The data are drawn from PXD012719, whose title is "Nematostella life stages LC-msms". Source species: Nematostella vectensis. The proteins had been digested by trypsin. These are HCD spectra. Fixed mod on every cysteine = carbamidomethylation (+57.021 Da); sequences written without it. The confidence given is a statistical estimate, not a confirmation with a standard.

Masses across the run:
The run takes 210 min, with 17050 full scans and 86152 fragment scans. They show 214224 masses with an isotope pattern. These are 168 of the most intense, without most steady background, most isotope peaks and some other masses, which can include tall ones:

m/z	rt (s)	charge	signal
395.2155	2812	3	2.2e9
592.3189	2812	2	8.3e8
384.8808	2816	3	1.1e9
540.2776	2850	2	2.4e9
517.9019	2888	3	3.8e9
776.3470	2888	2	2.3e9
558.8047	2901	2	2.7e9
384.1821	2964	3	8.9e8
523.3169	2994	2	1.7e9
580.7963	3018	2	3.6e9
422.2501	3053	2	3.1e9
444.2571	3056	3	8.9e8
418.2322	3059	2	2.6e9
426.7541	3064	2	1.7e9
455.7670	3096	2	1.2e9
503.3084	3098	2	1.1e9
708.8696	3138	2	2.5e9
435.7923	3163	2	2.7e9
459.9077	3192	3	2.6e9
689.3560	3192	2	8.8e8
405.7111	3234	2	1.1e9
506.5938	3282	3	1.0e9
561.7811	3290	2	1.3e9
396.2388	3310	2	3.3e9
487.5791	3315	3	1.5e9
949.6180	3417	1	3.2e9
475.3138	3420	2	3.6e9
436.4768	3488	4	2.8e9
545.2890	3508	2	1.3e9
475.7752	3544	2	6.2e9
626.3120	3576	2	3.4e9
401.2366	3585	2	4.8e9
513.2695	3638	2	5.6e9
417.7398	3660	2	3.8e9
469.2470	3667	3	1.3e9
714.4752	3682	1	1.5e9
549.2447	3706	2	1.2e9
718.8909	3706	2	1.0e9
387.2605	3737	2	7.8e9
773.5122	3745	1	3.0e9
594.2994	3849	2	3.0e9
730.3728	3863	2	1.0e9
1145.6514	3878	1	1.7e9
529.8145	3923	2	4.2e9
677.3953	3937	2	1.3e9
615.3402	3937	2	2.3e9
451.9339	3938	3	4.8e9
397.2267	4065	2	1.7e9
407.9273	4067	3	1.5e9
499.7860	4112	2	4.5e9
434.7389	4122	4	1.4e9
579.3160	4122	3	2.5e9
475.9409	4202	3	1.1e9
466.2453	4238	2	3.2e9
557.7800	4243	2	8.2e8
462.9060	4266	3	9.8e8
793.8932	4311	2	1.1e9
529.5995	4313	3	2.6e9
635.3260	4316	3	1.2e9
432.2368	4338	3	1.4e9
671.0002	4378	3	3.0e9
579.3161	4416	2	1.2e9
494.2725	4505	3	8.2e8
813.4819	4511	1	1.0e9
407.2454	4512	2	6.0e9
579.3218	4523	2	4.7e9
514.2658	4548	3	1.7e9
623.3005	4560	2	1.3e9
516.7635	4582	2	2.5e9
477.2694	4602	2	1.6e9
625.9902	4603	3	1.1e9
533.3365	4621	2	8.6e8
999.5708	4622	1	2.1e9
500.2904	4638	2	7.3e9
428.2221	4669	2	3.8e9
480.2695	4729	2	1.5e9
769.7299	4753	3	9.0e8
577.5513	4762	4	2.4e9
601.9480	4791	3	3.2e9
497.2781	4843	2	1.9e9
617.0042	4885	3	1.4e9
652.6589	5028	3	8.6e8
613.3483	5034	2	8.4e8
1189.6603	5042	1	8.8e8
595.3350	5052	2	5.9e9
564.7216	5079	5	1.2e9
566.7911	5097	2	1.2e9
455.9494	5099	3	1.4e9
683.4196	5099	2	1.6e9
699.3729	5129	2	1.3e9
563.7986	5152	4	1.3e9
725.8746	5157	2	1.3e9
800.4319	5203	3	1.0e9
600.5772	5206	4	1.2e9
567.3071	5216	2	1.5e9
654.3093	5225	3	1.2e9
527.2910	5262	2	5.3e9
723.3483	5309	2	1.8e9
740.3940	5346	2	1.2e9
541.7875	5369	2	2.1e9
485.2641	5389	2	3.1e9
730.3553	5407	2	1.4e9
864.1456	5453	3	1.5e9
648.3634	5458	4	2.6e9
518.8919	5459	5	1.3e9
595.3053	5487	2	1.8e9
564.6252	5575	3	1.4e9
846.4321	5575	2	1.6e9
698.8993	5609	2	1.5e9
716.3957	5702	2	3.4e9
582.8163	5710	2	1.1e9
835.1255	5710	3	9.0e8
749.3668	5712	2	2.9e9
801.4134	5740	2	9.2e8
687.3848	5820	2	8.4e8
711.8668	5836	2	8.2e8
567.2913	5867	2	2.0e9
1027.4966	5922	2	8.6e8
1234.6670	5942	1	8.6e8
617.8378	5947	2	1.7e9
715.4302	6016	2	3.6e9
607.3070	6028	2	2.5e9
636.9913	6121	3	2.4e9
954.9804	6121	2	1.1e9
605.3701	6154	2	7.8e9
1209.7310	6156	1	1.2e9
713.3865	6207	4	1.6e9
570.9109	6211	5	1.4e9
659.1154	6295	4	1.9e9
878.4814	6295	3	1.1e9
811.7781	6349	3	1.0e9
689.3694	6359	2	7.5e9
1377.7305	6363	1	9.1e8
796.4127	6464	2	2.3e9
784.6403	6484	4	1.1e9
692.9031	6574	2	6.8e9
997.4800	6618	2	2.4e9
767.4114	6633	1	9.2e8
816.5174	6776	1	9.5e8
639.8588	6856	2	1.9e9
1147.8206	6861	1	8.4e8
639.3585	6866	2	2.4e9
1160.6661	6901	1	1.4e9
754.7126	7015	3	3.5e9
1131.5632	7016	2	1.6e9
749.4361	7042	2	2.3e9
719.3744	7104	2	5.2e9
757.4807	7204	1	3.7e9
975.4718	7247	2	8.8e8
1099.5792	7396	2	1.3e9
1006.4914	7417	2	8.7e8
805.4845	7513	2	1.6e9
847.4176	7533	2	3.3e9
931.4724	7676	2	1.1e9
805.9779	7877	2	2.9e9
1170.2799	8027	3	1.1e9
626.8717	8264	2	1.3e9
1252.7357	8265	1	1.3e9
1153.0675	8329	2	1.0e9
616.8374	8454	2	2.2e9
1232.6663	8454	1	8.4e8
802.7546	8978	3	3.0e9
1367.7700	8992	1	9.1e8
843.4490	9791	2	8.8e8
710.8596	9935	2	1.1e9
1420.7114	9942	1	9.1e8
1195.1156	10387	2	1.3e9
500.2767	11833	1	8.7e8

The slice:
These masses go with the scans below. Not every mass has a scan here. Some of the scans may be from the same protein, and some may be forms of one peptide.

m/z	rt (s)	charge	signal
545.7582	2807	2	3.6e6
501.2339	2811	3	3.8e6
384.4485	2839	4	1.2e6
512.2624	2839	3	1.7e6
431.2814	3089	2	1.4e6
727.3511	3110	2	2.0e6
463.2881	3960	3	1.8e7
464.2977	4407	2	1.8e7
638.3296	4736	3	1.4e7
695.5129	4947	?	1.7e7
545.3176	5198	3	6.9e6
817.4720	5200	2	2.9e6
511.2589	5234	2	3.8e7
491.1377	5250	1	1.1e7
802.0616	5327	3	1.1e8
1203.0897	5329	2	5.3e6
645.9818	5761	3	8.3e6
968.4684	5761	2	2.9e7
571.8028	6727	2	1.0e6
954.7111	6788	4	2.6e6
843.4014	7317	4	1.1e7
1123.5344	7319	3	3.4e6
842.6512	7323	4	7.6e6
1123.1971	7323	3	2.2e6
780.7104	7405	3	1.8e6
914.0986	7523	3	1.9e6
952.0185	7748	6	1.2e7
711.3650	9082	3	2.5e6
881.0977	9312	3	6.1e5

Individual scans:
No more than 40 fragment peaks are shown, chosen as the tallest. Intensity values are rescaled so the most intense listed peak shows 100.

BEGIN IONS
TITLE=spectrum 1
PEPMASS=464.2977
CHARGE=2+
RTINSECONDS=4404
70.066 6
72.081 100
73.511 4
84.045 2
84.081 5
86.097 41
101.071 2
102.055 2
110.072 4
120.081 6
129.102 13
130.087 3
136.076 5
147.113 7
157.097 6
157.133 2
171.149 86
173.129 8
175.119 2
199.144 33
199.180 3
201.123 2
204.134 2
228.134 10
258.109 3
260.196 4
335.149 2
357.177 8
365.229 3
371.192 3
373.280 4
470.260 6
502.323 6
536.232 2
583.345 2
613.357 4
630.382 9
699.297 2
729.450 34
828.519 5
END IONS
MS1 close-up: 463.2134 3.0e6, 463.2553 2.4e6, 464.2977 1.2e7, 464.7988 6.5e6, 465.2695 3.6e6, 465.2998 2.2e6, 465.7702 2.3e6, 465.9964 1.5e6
Rank 1: VVVQELLK
Posterior probability: 99%
Source protein: Replication factor C subunit 3 (NEMVEDRAFT_v1g166966, A7S695)
Fragment matches:
72.081  Imm-V
84.045  Imm-E-H2O
84.081  Imm-K-NH3
86.097  Imm-L/I
101.071  Imm-Q
102.055  Imm-E
129.102  y1-H2O+
130.087  y1-NH3+
147.113  y1+
171.149  a2+
199.144  b2+
228.134  int(VQ)
258.109  int(QE)
260.196  y2+
357.177  int(VQE)
365.229  y6++
371.192  int(QEL)
373.280  y3+
470.260  int(VQEL)
502.323  y4+
613.357  y5-NH3+
630.382  y5+
729.450  y6+
828.519  y7+

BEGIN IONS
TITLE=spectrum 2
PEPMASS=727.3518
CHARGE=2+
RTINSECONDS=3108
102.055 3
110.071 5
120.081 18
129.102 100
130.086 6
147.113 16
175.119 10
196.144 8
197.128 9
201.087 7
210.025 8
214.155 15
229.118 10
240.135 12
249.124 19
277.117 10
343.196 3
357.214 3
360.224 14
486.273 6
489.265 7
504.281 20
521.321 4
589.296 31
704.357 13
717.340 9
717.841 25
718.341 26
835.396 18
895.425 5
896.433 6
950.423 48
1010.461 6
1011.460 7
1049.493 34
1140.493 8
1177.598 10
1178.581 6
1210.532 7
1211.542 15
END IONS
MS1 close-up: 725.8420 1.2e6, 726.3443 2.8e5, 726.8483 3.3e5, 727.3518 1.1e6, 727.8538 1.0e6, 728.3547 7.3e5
Rank 1: FEKVDMSQEGGVK
Posterior probability: 99%
Source protein: Carbonic anhydrase (NEMVEDRAFT_v1g186479, A7S717)
Fragment matches:
102.055  Imm-E
120.081  Imm-F
129.102  y1-H2O+
130.086  y1-NH3+
147.113  y1+
249.124  a2+
277.117  b2+
343.196  y4-NH3+
357.214  int(EKV)
360.224  y4+
486.273  b4-H2O+
489.265  y5+
504.281  b4+
589.296  y11++
704.357  y7+
718.341  p-H2O++
835.396  y8+
950.423  y9+
1049.493  y10+

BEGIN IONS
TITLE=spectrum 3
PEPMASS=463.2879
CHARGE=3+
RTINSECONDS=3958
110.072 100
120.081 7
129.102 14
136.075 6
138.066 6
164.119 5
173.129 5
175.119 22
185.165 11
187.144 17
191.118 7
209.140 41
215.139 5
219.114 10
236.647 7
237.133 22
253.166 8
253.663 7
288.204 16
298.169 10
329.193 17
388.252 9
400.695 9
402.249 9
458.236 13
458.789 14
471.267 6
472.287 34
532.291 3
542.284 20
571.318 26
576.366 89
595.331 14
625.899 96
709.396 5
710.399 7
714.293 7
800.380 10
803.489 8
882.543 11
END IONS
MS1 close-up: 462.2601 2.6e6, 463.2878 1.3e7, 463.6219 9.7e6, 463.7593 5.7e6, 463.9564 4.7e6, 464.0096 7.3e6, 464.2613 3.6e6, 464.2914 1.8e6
Rank 1: HVLRPSLLPSLR
Posterior probability: 99%
Source protein: Carbonic anhydrase (NEMVEDRAFT_v1g186479, A7S717)
Fragment matches:
110.072  Imm-H
175.119  y1+
209.140  a2+
236.647  y4++
237.133  b2+
253.663  b4++
288.204  y2+
402.249  b7++
458.789  b8++
472.287  y4+
576.366  y10++
625.899  y11++
803.489  b7+
882.543  y8+

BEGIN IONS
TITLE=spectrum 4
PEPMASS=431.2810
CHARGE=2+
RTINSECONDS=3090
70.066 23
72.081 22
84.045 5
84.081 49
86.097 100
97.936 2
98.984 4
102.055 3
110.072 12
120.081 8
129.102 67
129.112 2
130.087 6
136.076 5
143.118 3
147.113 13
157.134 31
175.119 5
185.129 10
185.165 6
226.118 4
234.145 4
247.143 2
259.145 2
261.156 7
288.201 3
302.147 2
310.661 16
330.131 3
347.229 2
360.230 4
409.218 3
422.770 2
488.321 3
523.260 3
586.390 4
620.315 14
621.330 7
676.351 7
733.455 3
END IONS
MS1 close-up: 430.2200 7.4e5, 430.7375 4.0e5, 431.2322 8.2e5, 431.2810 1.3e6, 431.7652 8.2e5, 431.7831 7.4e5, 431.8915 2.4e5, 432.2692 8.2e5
Rank 1: KFVLINK
Posterior probability: 99%
Source protein: Carbonic anhydrase (NEMVEDRAFT_v1g186479, A7S717)
Fragment matches:
72.081  Imm-V
84.081  Imm-K-NH3
86.097  Imm-L/I
120.081  Imm-F
129.102  y1-H2O+
130.087  y1-NH3+
147.113  y1+
259.145  b2-NH3+
261.156  y2+
422.770  p-NH3++
488.321  b4+
586.390  y5+
733.455  y6+

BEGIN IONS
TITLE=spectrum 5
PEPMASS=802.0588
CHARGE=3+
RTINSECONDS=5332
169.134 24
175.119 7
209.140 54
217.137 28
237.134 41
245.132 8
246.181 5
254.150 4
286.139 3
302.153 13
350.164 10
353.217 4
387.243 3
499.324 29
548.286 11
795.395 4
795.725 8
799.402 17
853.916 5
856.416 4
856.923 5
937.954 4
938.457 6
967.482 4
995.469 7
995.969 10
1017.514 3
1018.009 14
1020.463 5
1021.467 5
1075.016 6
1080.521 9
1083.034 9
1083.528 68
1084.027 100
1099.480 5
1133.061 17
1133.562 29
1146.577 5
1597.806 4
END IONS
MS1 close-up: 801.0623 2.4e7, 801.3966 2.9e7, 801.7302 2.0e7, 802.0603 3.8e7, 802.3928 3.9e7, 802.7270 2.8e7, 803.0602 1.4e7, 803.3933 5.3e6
Rank 1: IMGIDYNPNQDCKDQIPGVVK
Posterior probability: 90%
Source protein: SEA domain-containing protein (NEMVEDRAFT_v1g237766, A7RF02)
Fragment matches:
217.137  a2+
245.132  b2+
246.181  y2+
254.150  int(PGV)
286.139  int(GID)
302.153  b3+
353.217  int(PGVV)
499.324  y5+
799.402  y14++
856.416  y15++
856.923  y15++ 13C
937.954  y16++
938.457  y16++ 13C
995.469  y17++
995.969  y17++ 13C
1080.521  y19++
1597.806  y14+

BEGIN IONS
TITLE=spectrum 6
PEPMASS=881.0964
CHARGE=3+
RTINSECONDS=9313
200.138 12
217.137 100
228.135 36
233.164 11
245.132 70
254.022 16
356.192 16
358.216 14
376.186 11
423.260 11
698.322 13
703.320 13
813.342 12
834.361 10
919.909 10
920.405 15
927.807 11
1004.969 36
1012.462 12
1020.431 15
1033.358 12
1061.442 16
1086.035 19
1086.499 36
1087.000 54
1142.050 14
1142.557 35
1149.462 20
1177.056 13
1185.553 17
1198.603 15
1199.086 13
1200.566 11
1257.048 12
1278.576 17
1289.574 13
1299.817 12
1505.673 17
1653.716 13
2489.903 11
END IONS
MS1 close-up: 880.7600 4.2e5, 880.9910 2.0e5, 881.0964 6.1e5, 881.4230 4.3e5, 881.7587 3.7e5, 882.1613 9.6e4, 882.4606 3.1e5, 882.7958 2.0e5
Rank 1: GALNLYGLWFDIKEGEMYMFSR with an M+1 precursor
Posterior probability: 90%
Source protein: Carbonic anhydrase (NEMVEDRAFT_v1g186479, A7S717)
Fragment matches:
356.192  b4+
376.186  int(FDI)
703.320  y5+
834.361  y6+
919.909  y14++
920.405  y14++ 13C
1004.969  y16++
1020.431  y8+
1086.499  y17++
1087.000  y17++ 13C
1149.462  y9+
1505.673  y12+

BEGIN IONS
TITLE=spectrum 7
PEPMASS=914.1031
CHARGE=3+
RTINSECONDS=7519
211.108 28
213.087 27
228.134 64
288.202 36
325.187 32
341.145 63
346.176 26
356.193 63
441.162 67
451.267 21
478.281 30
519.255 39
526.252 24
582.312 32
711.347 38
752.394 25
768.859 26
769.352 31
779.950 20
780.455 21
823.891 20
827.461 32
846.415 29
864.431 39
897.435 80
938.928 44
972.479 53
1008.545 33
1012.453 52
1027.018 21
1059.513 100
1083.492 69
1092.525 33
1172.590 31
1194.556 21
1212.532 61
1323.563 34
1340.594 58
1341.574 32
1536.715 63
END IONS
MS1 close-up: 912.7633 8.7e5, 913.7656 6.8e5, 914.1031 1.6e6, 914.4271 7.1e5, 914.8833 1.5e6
Rank 1: VQQYPFTPDQPVQEADWEMYLR
Posterior probability: 90%
Source protein: Replication factor C subunit 3 (NEMVEDRAFT_v1g166966, A7S695)
Fragment matches:
211.108  b2-NH3+
213.087  int(PD)
228.134  b2+
288.202  y2+
325.187  int(QPV)
341.145  int(PDQ)
346.176  int(PFT)
356.193  b3+
451.267  y3+
519.255  b4+
582.312  y4+
711.347  y5+
768.859  y12++
823.891  y13-H2O++
846.415  b7-H2O+
864.431  b7+
897.435  y6+
938.928  y15++
1012.453  y7+
1083.492  y8+
1212.532  y9+
1323.563  y10-NH3+
1340.594  y10+
1536.715  y12+

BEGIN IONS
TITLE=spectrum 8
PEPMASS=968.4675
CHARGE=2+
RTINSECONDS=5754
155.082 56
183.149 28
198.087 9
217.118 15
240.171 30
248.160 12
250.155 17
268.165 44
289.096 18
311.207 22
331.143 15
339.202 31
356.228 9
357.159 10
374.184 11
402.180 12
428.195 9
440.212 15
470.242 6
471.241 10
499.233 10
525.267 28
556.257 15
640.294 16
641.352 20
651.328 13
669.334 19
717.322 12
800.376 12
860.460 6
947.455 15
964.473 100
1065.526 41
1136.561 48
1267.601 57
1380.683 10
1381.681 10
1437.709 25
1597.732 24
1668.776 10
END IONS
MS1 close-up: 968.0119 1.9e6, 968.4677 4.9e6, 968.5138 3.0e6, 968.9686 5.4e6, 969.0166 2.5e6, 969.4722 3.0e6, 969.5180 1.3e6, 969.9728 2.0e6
Rank 1: GPIACGIMATPNLDNYTK
Posterior probability: 99%
Source protein: cathepsin X (NEMVEDRAFT_v1g117697, A7SGN5)
Fragment matches:
155.082  b2+
240.171  a3+
248.160  y2+
250.155  b3-H2O+
268.165  b3+
289.096  int(ACG)
311.207  a4+
331.143  int(CGI)
339.202  b4+
402.180  int(IACG)
440.212  int(PNLD)
471.241  a5+
499.233  b5+
525.267  y4+
556.257  b6+
640.294  y5+
651.328  b7-H2O+
669.334  b7+
717.322  int(PNLDNY)
800.376  b8+
947.455  y8-NH3+
964.473  y8+
1065.526  y9+
1136.561  y10+
1267.601  y11+
1380.683  y12+
1381.681  y12+ 13C
1437.709  y13+
1597.732  y14+
1668.776  y15+

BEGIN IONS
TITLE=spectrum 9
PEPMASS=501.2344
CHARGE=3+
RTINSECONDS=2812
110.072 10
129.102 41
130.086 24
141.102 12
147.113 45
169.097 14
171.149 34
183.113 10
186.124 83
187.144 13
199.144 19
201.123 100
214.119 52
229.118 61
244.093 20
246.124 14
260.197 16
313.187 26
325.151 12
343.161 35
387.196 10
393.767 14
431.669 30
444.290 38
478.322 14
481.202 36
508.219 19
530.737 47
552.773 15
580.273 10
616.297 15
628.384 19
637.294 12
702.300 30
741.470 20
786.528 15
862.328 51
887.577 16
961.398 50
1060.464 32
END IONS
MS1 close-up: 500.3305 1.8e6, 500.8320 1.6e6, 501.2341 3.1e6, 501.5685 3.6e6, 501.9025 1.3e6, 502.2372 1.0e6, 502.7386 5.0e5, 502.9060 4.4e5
Rank 1: VENVVVCGHSNCK
Posterior probability: 99%
Source protein: Carbonic anhydrase (NEMVEDRAFT_v1g186479, A7S717)
Fragment matches:
110.072  Imm-H
129.102  y1-H2O+
130.086  y1-NH3+
147.113  y1+
171.149  int(VV-CO)
186.124  int(NV-CO)
199.144  int(VV)
201.123  a2+
214.119  int(NV)
229.118  b2+
244.093  int(EN)
313.187  int(NVV)
325.151  b3-H2O+
343.161  b3+
431.669  y7++
481.202  y8++
508.219  y4+
530.737  y9++
580.273  y10++
637.294  y11++
702.300  y6+
862.328  y7+
961.398  y8+
1060.464  y9+

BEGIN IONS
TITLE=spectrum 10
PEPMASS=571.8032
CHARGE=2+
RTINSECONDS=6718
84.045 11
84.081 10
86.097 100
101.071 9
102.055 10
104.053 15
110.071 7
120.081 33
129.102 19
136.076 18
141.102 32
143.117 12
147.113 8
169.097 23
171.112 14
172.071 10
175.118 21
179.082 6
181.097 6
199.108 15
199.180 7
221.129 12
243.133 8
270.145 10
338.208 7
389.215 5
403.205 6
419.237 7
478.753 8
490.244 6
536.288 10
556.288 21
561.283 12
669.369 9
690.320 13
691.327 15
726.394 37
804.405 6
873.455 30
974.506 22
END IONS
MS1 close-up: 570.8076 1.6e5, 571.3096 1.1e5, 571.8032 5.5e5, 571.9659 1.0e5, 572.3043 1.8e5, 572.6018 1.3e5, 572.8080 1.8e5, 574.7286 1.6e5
Rank 1: APTFGIFSFR
Posterior probability: 99%
Source protein: Sushi/von Willebrand factor type A/EGF/pentraxin domain-containing 1 (NEMVEDRAFT_v1g199450, A7RMV0)
Fragment matches:
86.097  Imm-L/I
120.081  Imm-F
141.102  a2+
143.117  int(GI-CO)
169.097  b2+
171.112  int(GI)
175.118  y1+
181.097  int(PT-H2O)
199.108  int(PT)
270.145  b3+
478.753  y8-H2O++
536.288  y9++
556.288  y4+
669.369  y5+
726.394  y6+
873.455  y7+
974.506  y8+

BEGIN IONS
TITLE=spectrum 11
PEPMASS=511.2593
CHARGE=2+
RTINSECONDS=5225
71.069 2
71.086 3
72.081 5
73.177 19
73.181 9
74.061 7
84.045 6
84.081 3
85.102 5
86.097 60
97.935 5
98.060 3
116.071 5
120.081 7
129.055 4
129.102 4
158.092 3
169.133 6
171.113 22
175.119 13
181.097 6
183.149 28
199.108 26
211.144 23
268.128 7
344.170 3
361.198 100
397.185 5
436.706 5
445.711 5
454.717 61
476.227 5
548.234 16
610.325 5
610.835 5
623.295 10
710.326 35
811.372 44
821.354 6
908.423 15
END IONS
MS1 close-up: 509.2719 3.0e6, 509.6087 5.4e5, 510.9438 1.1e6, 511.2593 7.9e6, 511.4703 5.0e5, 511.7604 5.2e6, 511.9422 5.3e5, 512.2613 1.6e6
Rank 1: LPTSFDWR
Posterior probability: 99%
Source protein: cathepsin X (NEMVEDRAFT_v1g117697, A7SGN5)
Fragment matches:
74.061  Imm-T
86.097  Imm-L/I
120.081  Imm-F
158.092  y1-NH3+
171.113  int(PT-CO)
175.119  y1+
181.097  int(PT-H2O)
183.149  a2+
199.108  int(PT)
211.144  b2+
344.170  y2-NH3+
361.198  y2+
397.185  y6-H2O++
445.711  y7-H2O++
454.717  y7++
476.227  y3+
548.234  int(PTSFD)
623.295  y4+
710.326  y5+
811.372  y6+
908.423  y7+

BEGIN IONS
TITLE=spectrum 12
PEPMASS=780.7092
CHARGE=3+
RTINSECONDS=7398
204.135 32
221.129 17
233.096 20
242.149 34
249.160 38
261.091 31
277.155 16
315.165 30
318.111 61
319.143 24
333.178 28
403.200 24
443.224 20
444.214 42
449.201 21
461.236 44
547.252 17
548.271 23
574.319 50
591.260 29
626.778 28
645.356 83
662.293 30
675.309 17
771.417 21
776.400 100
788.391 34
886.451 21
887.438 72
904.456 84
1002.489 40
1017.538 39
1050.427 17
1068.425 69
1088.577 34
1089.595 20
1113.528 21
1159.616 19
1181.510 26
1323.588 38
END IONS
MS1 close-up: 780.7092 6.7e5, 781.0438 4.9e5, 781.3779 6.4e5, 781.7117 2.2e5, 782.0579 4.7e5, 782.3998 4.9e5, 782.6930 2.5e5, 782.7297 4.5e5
Rank 1: LYGDVGSCSELAALQMAIQEGK
Posterior probability: 99%
Source protein: Carbonic anhydrase (NEMVEDRAFT_v1g186479, A7S717)
Fragment matches:
204.135  y2+
242.149  int(LQ)
249.160  a2+
277.155  b2+
315.165  y3-H2O+
333.178  y3+
443.224  y4-H2O+
444.214  y4-NH3+
449.201  b4+
461.236  y4+
548.271  b5+
574.319  y5+
645.356  y6+
776.400  y7+
886.451  y8-H2O+
887.438  y8-NH3+
904.456  y8+
1017.538  y9+
1050.427  b10-H2O+
1068.425  b10+
1088.577  y10+
1159.616  y11+
1181.510  b11+
1323.588  b13+

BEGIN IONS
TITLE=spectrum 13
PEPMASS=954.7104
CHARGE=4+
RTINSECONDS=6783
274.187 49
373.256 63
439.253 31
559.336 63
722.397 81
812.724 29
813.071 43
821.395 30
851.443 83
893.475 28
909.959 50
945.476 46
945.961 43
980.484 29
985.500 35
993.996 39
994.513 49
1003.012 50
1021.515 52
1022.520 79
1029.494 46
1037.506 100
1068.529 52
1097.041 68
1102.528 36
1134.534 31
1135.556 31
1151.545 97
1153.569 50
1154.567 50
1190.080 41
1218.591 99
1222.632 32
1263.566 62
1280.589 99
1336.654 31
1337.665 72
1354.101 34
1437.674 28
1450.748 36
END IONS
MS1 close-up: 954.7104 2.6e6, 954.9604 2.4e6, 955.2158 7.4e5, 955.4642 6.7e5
Rank 1: GVYKEHNTSPEINHIVSVMGWGVENGEEYWVVR with an M+1 precursor
Posterior probability: 90%
Source protein: cathepsin X (NEMVEDRAFT_v1g117697, A7SGN5)
Fragment matches:
274.187  y2+
373.256  y3+
559.336  y4+
722.397  y5+
812.724  b22+++
851.443  y6+
909.959  b16++
980.484  y7+
993.996  b18-H2O++
1003.012  b18++
1037.506  y8+
1068.529  b19++
1097.041  b20++
1151.545  y9+
1190.080  b21++
1218.591  b22++
1263.566  y10-NH3+
1280.589  y10+

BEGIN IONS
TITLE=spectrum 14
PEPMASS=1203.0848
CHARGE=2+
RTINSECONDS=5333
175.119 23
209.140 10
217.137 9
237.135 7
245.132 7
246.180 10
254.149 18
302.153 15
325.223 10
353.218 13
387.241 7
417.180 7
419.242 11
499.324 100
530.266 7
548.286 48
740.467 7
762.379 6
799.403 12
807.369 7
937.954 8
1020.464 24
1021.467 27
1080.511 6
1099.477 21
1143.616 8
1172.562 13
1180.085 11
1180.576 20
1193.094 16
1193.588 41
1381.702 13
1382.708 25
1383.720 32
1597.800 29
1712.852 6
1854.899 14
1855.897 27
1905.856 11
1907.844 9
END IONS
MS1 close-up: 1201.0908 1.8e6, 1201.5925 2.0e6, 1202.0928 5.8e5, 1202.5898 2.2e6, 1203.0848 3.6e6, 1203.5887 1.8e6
Rank 1: IMGIDYNPNQDCKDQIPGVVK with an M+1 precursor
Posterior probability: 90%
Source protein: SEA domain-containing protein (NEMVEDRAFT_v1g237766, A7RF02)
Fragment matches:
217.137  a2+
245.132  b2+
246.180  y2+
254.149  int(PGV)
302.153  b3+
353.218  int(PGVV)
417.180  int(MGID)
499.324  y5+
530.266  b5+
740.467  y7+
799.403  y14++
807.369  b7+
937.954  y16++
1021.467  b18-H2O++
1143.616  y10+
1193.588  p-H2O++
1597.800  y14+
1905.856  b16+

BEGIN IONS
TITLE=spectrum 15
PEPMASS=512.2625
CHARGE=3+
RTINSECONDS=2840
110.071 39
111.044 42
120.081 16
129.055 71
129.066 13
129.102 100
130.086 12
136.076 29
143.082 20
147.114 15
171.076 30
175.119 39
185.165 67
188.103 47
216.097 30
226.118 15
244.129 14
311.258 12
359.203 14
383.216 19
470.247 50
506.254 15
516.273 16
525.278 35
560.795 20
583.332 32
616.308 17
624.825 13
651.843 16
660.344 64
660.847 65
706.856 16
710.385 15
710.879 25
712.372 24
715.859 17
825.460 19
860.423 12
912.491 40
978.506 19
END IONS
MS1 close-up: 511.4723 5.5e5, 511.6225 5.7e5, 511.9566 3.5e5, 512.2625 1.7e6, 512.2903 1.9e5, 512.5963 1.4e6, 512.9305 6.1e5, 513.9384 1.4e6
Rank 1: NTAQAHSLELSAHR
Posterior probability: 99%
Source protein: Replication factor C subunit 3 (NEMVEDRAFT_v1g166966, A7S695)
Fragment matches:
110.071  Imm-H
175.119  y1+
188.103  a2+
216.097  b2+
383.216  y3+
470.247  y4+
506.254  p-H2O+++
516.273  y9-H2O++
525.278  y9++
560.795  y10++
583.332  y5+
616.308  y11-NH3++
624.825  y11++
660.344  y12++
660.847  y12++ 13C
712.372  y6+
825.460  y7+
912.491  y8+

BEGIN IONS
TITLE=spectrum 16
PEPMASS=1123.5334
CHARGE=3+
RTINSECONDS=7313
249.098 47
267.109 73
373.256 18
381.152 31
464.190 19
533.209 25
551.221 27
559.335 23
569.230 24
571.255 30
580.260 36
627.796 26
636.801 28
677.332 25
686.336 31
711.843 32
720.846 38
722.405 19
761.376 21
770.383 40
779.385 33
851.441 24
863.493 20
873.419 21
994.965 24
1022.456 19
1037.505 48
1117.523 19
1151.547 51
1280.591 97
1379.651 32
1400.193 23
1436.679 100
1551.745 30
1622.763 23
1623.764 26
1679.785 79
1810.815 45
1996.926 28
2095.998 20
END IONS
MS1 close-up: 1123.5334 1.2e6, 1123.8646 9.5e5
Rank 1: EHNTSPEINHIVSVMGWGVENGEEYWVVR with an M+1 precursor
Posterior probability: 99%
Source protein: cathepsin X (NEMVEDRAFT_v1g117697, A7SGN5)
Fragment matches:
249.098  b2-H2O+
267.109  b2+
373.256  y3+
381.152  b3+
464.190  b4-H2O+
551.221  b5-H2O+
559.335  y4+
569.230  b5+
571.255  b10-H2O++
580.260  b10++
627.796  b11-H2O++
636.801  b11++
677.332  b12-H2O++
686.336  b12++
720.846  b13-H2O++
722.405  y5+
770.383  b14-H2O++
779.385  b14++
851.441  y6+
873.419  b16++
994.965  b18++
1022.456  b9+
1037.505  y8+
1117.523  p-NH3+++
1151.547  y9+
1280.591  y10+
1379.651  y11+
1400.193  y24++
1436.679  y12+
1622.763  y13+
1623.764  y13+ 13C
1679.785  y14+
1810.815  y15+
1996.926  y17+
2095.998  y18+

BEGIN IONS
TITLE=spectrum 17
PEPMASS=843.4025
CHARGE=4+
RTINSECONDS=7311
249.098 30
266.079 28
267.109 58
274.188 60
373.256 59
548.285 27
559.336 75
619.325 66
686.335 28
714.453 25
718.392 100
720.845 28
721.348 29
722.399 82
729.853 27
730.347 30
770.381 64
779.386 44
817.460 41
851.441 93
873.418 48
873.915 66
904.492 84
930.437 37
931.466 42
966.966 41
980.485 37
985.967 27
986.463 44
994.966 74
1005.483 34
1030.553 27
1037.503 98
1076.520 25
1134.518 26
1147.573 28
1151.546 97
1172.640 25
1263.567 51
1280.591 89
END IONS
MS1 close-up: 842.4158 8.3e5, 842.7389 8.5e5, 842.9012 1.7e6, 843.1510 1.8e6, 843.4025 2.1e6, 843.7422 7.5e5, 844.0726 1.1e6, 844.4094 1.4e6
Rank 1: EHNTSPEINHIVSVMGWGVENGEEYWVVR with an M+3 precursor
Posterior probability: 99%
Source protein: cathepsin X (NEMVEDRAFT_v1g117697, A7SGN5)
Fragment matches:
249.098  b2-H2O+
267.109  b2+
274.188  y2+
373.256  y3+
548.285  int(YWVV)
559.336  y4+
686.335  b12++
720.845  b13-H2O++
721.348  b13-H2O++ 13C
722.399  y5+
729.853  b13++
770.381  b14-H2O++
779.386  b14++
851.441  y6+
873.418  b16++
873.915  b16++ 13C
980.485  y7+
985.967  b18-H2O++
986.463  b18-NH3++
994.966  b18++
1037.503  y8+
1134.518  y9-NH3+
1151.546  y9+
1263.567  y10-NH3+
1280.591  y10+

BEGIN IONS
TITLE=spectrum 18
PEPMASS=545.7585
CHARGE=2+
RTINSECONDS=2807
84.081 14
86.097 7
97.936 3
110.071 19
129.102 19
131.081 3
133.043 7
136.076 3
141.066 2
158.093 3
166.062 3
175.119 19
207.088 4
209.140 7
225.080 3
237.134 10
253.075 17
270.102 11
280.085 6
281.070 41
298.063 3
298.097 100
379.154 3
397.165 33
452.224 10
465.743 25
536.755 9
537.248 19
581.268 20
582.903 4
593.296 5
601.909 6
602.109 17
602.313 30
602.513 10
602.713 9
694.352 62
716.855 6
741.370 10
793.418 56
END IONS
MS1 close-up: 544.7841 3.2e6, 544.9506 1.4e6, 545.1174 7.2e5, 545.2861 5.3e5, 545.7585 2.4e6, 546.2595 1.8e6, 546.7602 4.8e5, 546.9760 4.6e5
Rank 1: CHVIENYR
Posterior probability: 99%
Source protein: cathepsin X (NEMVEDRAFT_v1g117697, A7SGN5)
Fragment matches:
86.097  Imm-L/I
110.071  Imm-H
133.043  a1+
136.076  Imm-Y
158.093  y1-NH3+
175.119  y1+
209.140  int(HV-CO)
237.134  int(HV)
270.102  a2+
280.085  b2-H2O+
298.097  b2+
379.154  b3-H2O+
397.165  b3+
452.224  y3+
465.743  y7++
536.755  p-H2O++
537.248  p-NH3++
581.268  y4+
694.352  y5+
793.418  y6+

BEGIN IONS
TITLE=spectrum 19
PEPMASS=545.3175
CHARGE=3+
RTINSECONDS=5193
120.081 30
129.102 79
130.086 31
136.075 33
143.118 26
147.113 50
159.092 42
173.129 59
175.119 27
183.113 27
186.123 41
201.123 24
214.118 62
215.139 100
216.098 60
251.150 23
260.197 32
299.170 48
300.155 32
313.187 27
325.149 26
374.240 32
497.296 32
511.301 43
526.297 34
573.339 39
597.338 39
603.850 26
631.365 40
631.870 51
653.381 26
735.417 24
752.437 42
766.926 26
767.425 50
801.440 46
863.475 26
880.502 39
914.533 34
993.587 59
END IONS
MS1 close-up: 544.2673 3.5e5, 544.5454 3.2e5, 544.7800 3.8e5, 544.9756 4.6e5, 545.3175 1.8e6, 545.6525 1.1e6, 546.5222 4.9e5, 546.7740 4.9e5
Rank 1: LSQVNVLQQLHNLK
Posterior probability: 99%
Source protein: Carbonic anhydrase (NEMVEDRAFT_v1g186479, A7S717)
Fragment matches:
129.102  y1-H2O+
130.086  y1-NH3+
147.113  y1+
173.129  a2+
183.113  b2-H2O+
201.123  b2+
260.197  y2+
313.187  int(VNV)
374.240  y3+
497.296  y8++
511.301  y4+
603.850  y10++
653.381  y11++
735.417  y6-NH3+
752.437  y6+
863.475  y7-NH3+
880.502  y7+
993.587  y8+

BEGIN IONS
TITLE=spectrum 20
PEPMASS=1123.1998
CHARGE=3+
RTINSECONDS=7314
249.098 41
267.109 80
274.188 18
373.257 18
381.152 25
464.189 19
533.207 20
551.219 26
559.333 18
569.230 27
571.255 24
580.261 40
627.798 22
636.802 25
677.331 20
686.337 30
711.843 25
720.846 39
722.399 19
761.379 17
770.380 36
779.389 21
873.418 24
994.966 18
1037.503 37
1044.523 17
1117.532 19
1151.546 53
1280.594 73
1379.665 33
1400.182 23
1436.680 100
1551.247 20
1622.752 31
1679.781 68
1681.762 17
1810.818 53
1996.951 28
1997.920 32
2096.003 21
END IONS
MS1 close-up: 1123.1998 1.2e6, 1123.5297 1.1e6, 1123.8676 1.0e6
Rank 1: EHNTSPEINHIVSVMGWGVENGEEYWVVR
Posterior probability: 99%
Source protein: cathepsin X (NEMVEDRAFT_v1g117697, A7SGN5)
Fragment matches:
249.098  b2-H2O+
267.109  b2+
274.188  y2+
373.257  y3+
381.152  b3+
464.189  b4-H2O+
551.219  b5-H2O+
559.333  y4+
569.230  b5+
571.255  b10-H2O++
580.261  b10++
627.798  b11-H2O++
636.802  b11++
677.331  b12-H2O++
686.337  b12++
720.846  b13-H2O++
722.399  y5+
770.380  b14-H2O++
779.389  b14++
873.418  b16++
994.966  b18++
1037.503  y8+
1117.532  p-NH3+++
1151.546  y9+
1280.594  y10+
1379.665  y11+
1400.182  y24++
1436.680  y12+
1551.247  y27++
1622.752  y13+
1679.781  y14+
1810.818  y15+
1996.951  y17+
2096.003  y18+

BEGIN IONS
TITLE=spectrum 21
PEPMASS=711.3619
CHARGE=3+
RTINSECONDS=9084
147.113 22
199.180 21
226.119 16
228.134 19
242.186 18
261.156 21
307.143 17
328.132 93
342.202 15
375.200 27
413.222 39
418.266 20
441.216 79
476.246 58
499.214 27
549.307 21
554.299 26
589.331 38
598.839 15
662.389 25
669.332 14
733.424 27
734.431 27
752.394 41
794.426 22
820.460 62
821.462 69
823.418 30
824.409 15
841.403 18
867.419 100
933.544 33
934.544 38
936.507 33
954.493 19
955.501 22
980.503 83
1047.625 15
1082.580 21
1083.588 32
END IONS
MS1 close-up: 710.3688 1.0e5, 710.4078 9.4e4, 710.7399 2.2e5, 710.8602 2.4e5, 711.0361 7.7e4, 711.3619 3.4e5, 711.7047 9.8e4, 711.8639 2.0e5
Rank 1: IPAPSVEEICQ[+0.9840]ILQFVCK
Posterior probability: 40%
Runners-up: IPAPSVEEICQILQFVCK with an M+1 precursor (confidence 10%)
The extra dalton could be deamidation or an isotope peak.
Source protein: Replication factor C subunit 3 (NEMVEDRAFT_v1g166966, A7S695), if the peptide is right
Fragment matches for the leading candidate:
147.113  y1+
307.143  y2+
794.426  y6+
823.418  b8+
936.507  b9+

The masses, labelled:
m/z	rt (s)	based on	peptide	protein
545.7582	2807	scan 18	CHVIENYR	cathepsin X (A7SGN5)
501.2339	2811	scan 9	VENVVVCGHSNCK	Carbonic anhydrase (A7S717)
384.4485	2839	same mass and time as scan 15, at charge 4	NTAQAHSLELSAHR	Replication factor C subunit 3 (A7S695)
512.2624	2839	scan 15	NTAQAHSLELSAHR	Replication factor C subunit 3 (A7S695)
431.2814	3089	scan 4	KFVLINK	Carbonic anhydrase (A7S717)
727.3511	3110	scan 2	FEKVDMSQEGGVK	Carbonic anhydrase (A7S717)
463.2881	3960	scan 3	HVLRPSLLPSLR	Carbonic anhydrase (A7S717)
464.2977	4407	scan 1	VVVQELLK	Replication factor C subunit 3 (A7S695)
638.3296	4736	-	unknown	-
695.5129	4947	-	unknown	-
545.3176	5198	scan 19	LSQVNVLQQLHNLK	Carbonic anhydrase (A7S717)
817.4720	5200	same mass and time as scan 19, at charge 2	LSQVNVLQQLHNLK	Carbonic anhydrase (A7S717)
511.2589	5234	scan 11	LPTSFDWR	cathepsin X (A7SGN5)
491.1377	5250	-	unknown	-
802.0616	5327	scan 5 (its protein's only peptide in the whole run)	IMGIDYNPNQDCKDQIPGVVK	SEA domain-containing protein (A7RF02) (rests on one peptide)
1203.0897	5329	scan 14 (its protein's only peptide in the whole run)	IMGIDYNPNQDCKDQIPGVVK with an M+1 precursor	SEA domain-containing protein (A7RF02) (rests on one peptide)
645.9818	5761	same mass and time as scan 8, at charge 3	GPIACGIMATPNLDNYTK	cathepsin X (A7SGN5)
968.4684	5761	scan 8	GPIACGIMATPNLDNYTK	cathepsin X (A7SGN5)
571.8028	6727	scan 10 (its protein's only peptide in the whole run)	APTFGIFSFR	Sushi/von Willebrand factor type A/EGF/pentraxin domain-containing 1 (A7RMV0) (rests on one peptide)
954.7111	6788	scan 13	GVYKEHNTSPEINHIVSVMGWGVENGEEYWVVR with an M+1 precursor	cathepsin X (A7SGN5)
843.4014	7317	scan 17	EHNTSPEINHIVSVMGWGVENGEEYWVVR with an M+3 precursor	cathepsin X (A7SGN5)
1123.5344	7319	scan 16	EHNTSPEINHIVSVMGWGVENGEEYWVVR with an M+1 precursor	cathepsin X (A7SGN5)
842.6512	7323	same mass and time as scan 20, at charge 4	EHNTSPEINHIVSVMGWGVENGEEYWVVR	cathepsin X (A7SGN5)
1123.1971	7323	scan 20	EHNTSPEINHIVSVMGWGVENGEEYWVVR	cathepsin X (A7SGN5)
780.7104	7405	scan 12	LYGDVGSCSELAALQMAIQEGK	Carbonic anhydrase (A7S717)
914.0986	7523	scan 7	VQQYPFTPDQPVQEADWEMYLR	Replication factor C subunit 3 (A7S695)
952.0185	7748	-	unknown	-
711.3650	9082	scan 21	IPAPSVEEICQ[+0.9840]ILQFVCK (only a guess)	Replication factor C subunit 3 (A7S695), if the peptide is right
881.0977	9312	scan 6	GALNLYGLWFDIKEGEMYMFSR with an M+1 precursor	Carbonic anhydrase (A7S717)

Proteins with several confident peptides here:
- Scans 1, 7 and 15: 3 peptides of Replication factor C subunit 3 (NEMVEDRAFT_v1g166966, A7S695). These scans cover residues 106-127 and 235-256 of its 355 residues. Scan 21 may belong here too.
- Scans 2, 3, 4, 6, 9, 12 and 19: 7 peptides of Carbonic anhydrase (NEMVEDRAFT_v1g186479, A7S717). These scans cover residues 13-24, 72-106, 137-149, 177-190, 202-223 and 227-233 of its 244 residues.
- Scans 8, 11, 13, 16, 17, 18 and 20: 5 peptides of cathepsin X (NEMVEDRAFT_v1g117697, A7SGN5). These scans cover residues 11-18, 128-135 and 159-209 of its 252 residues.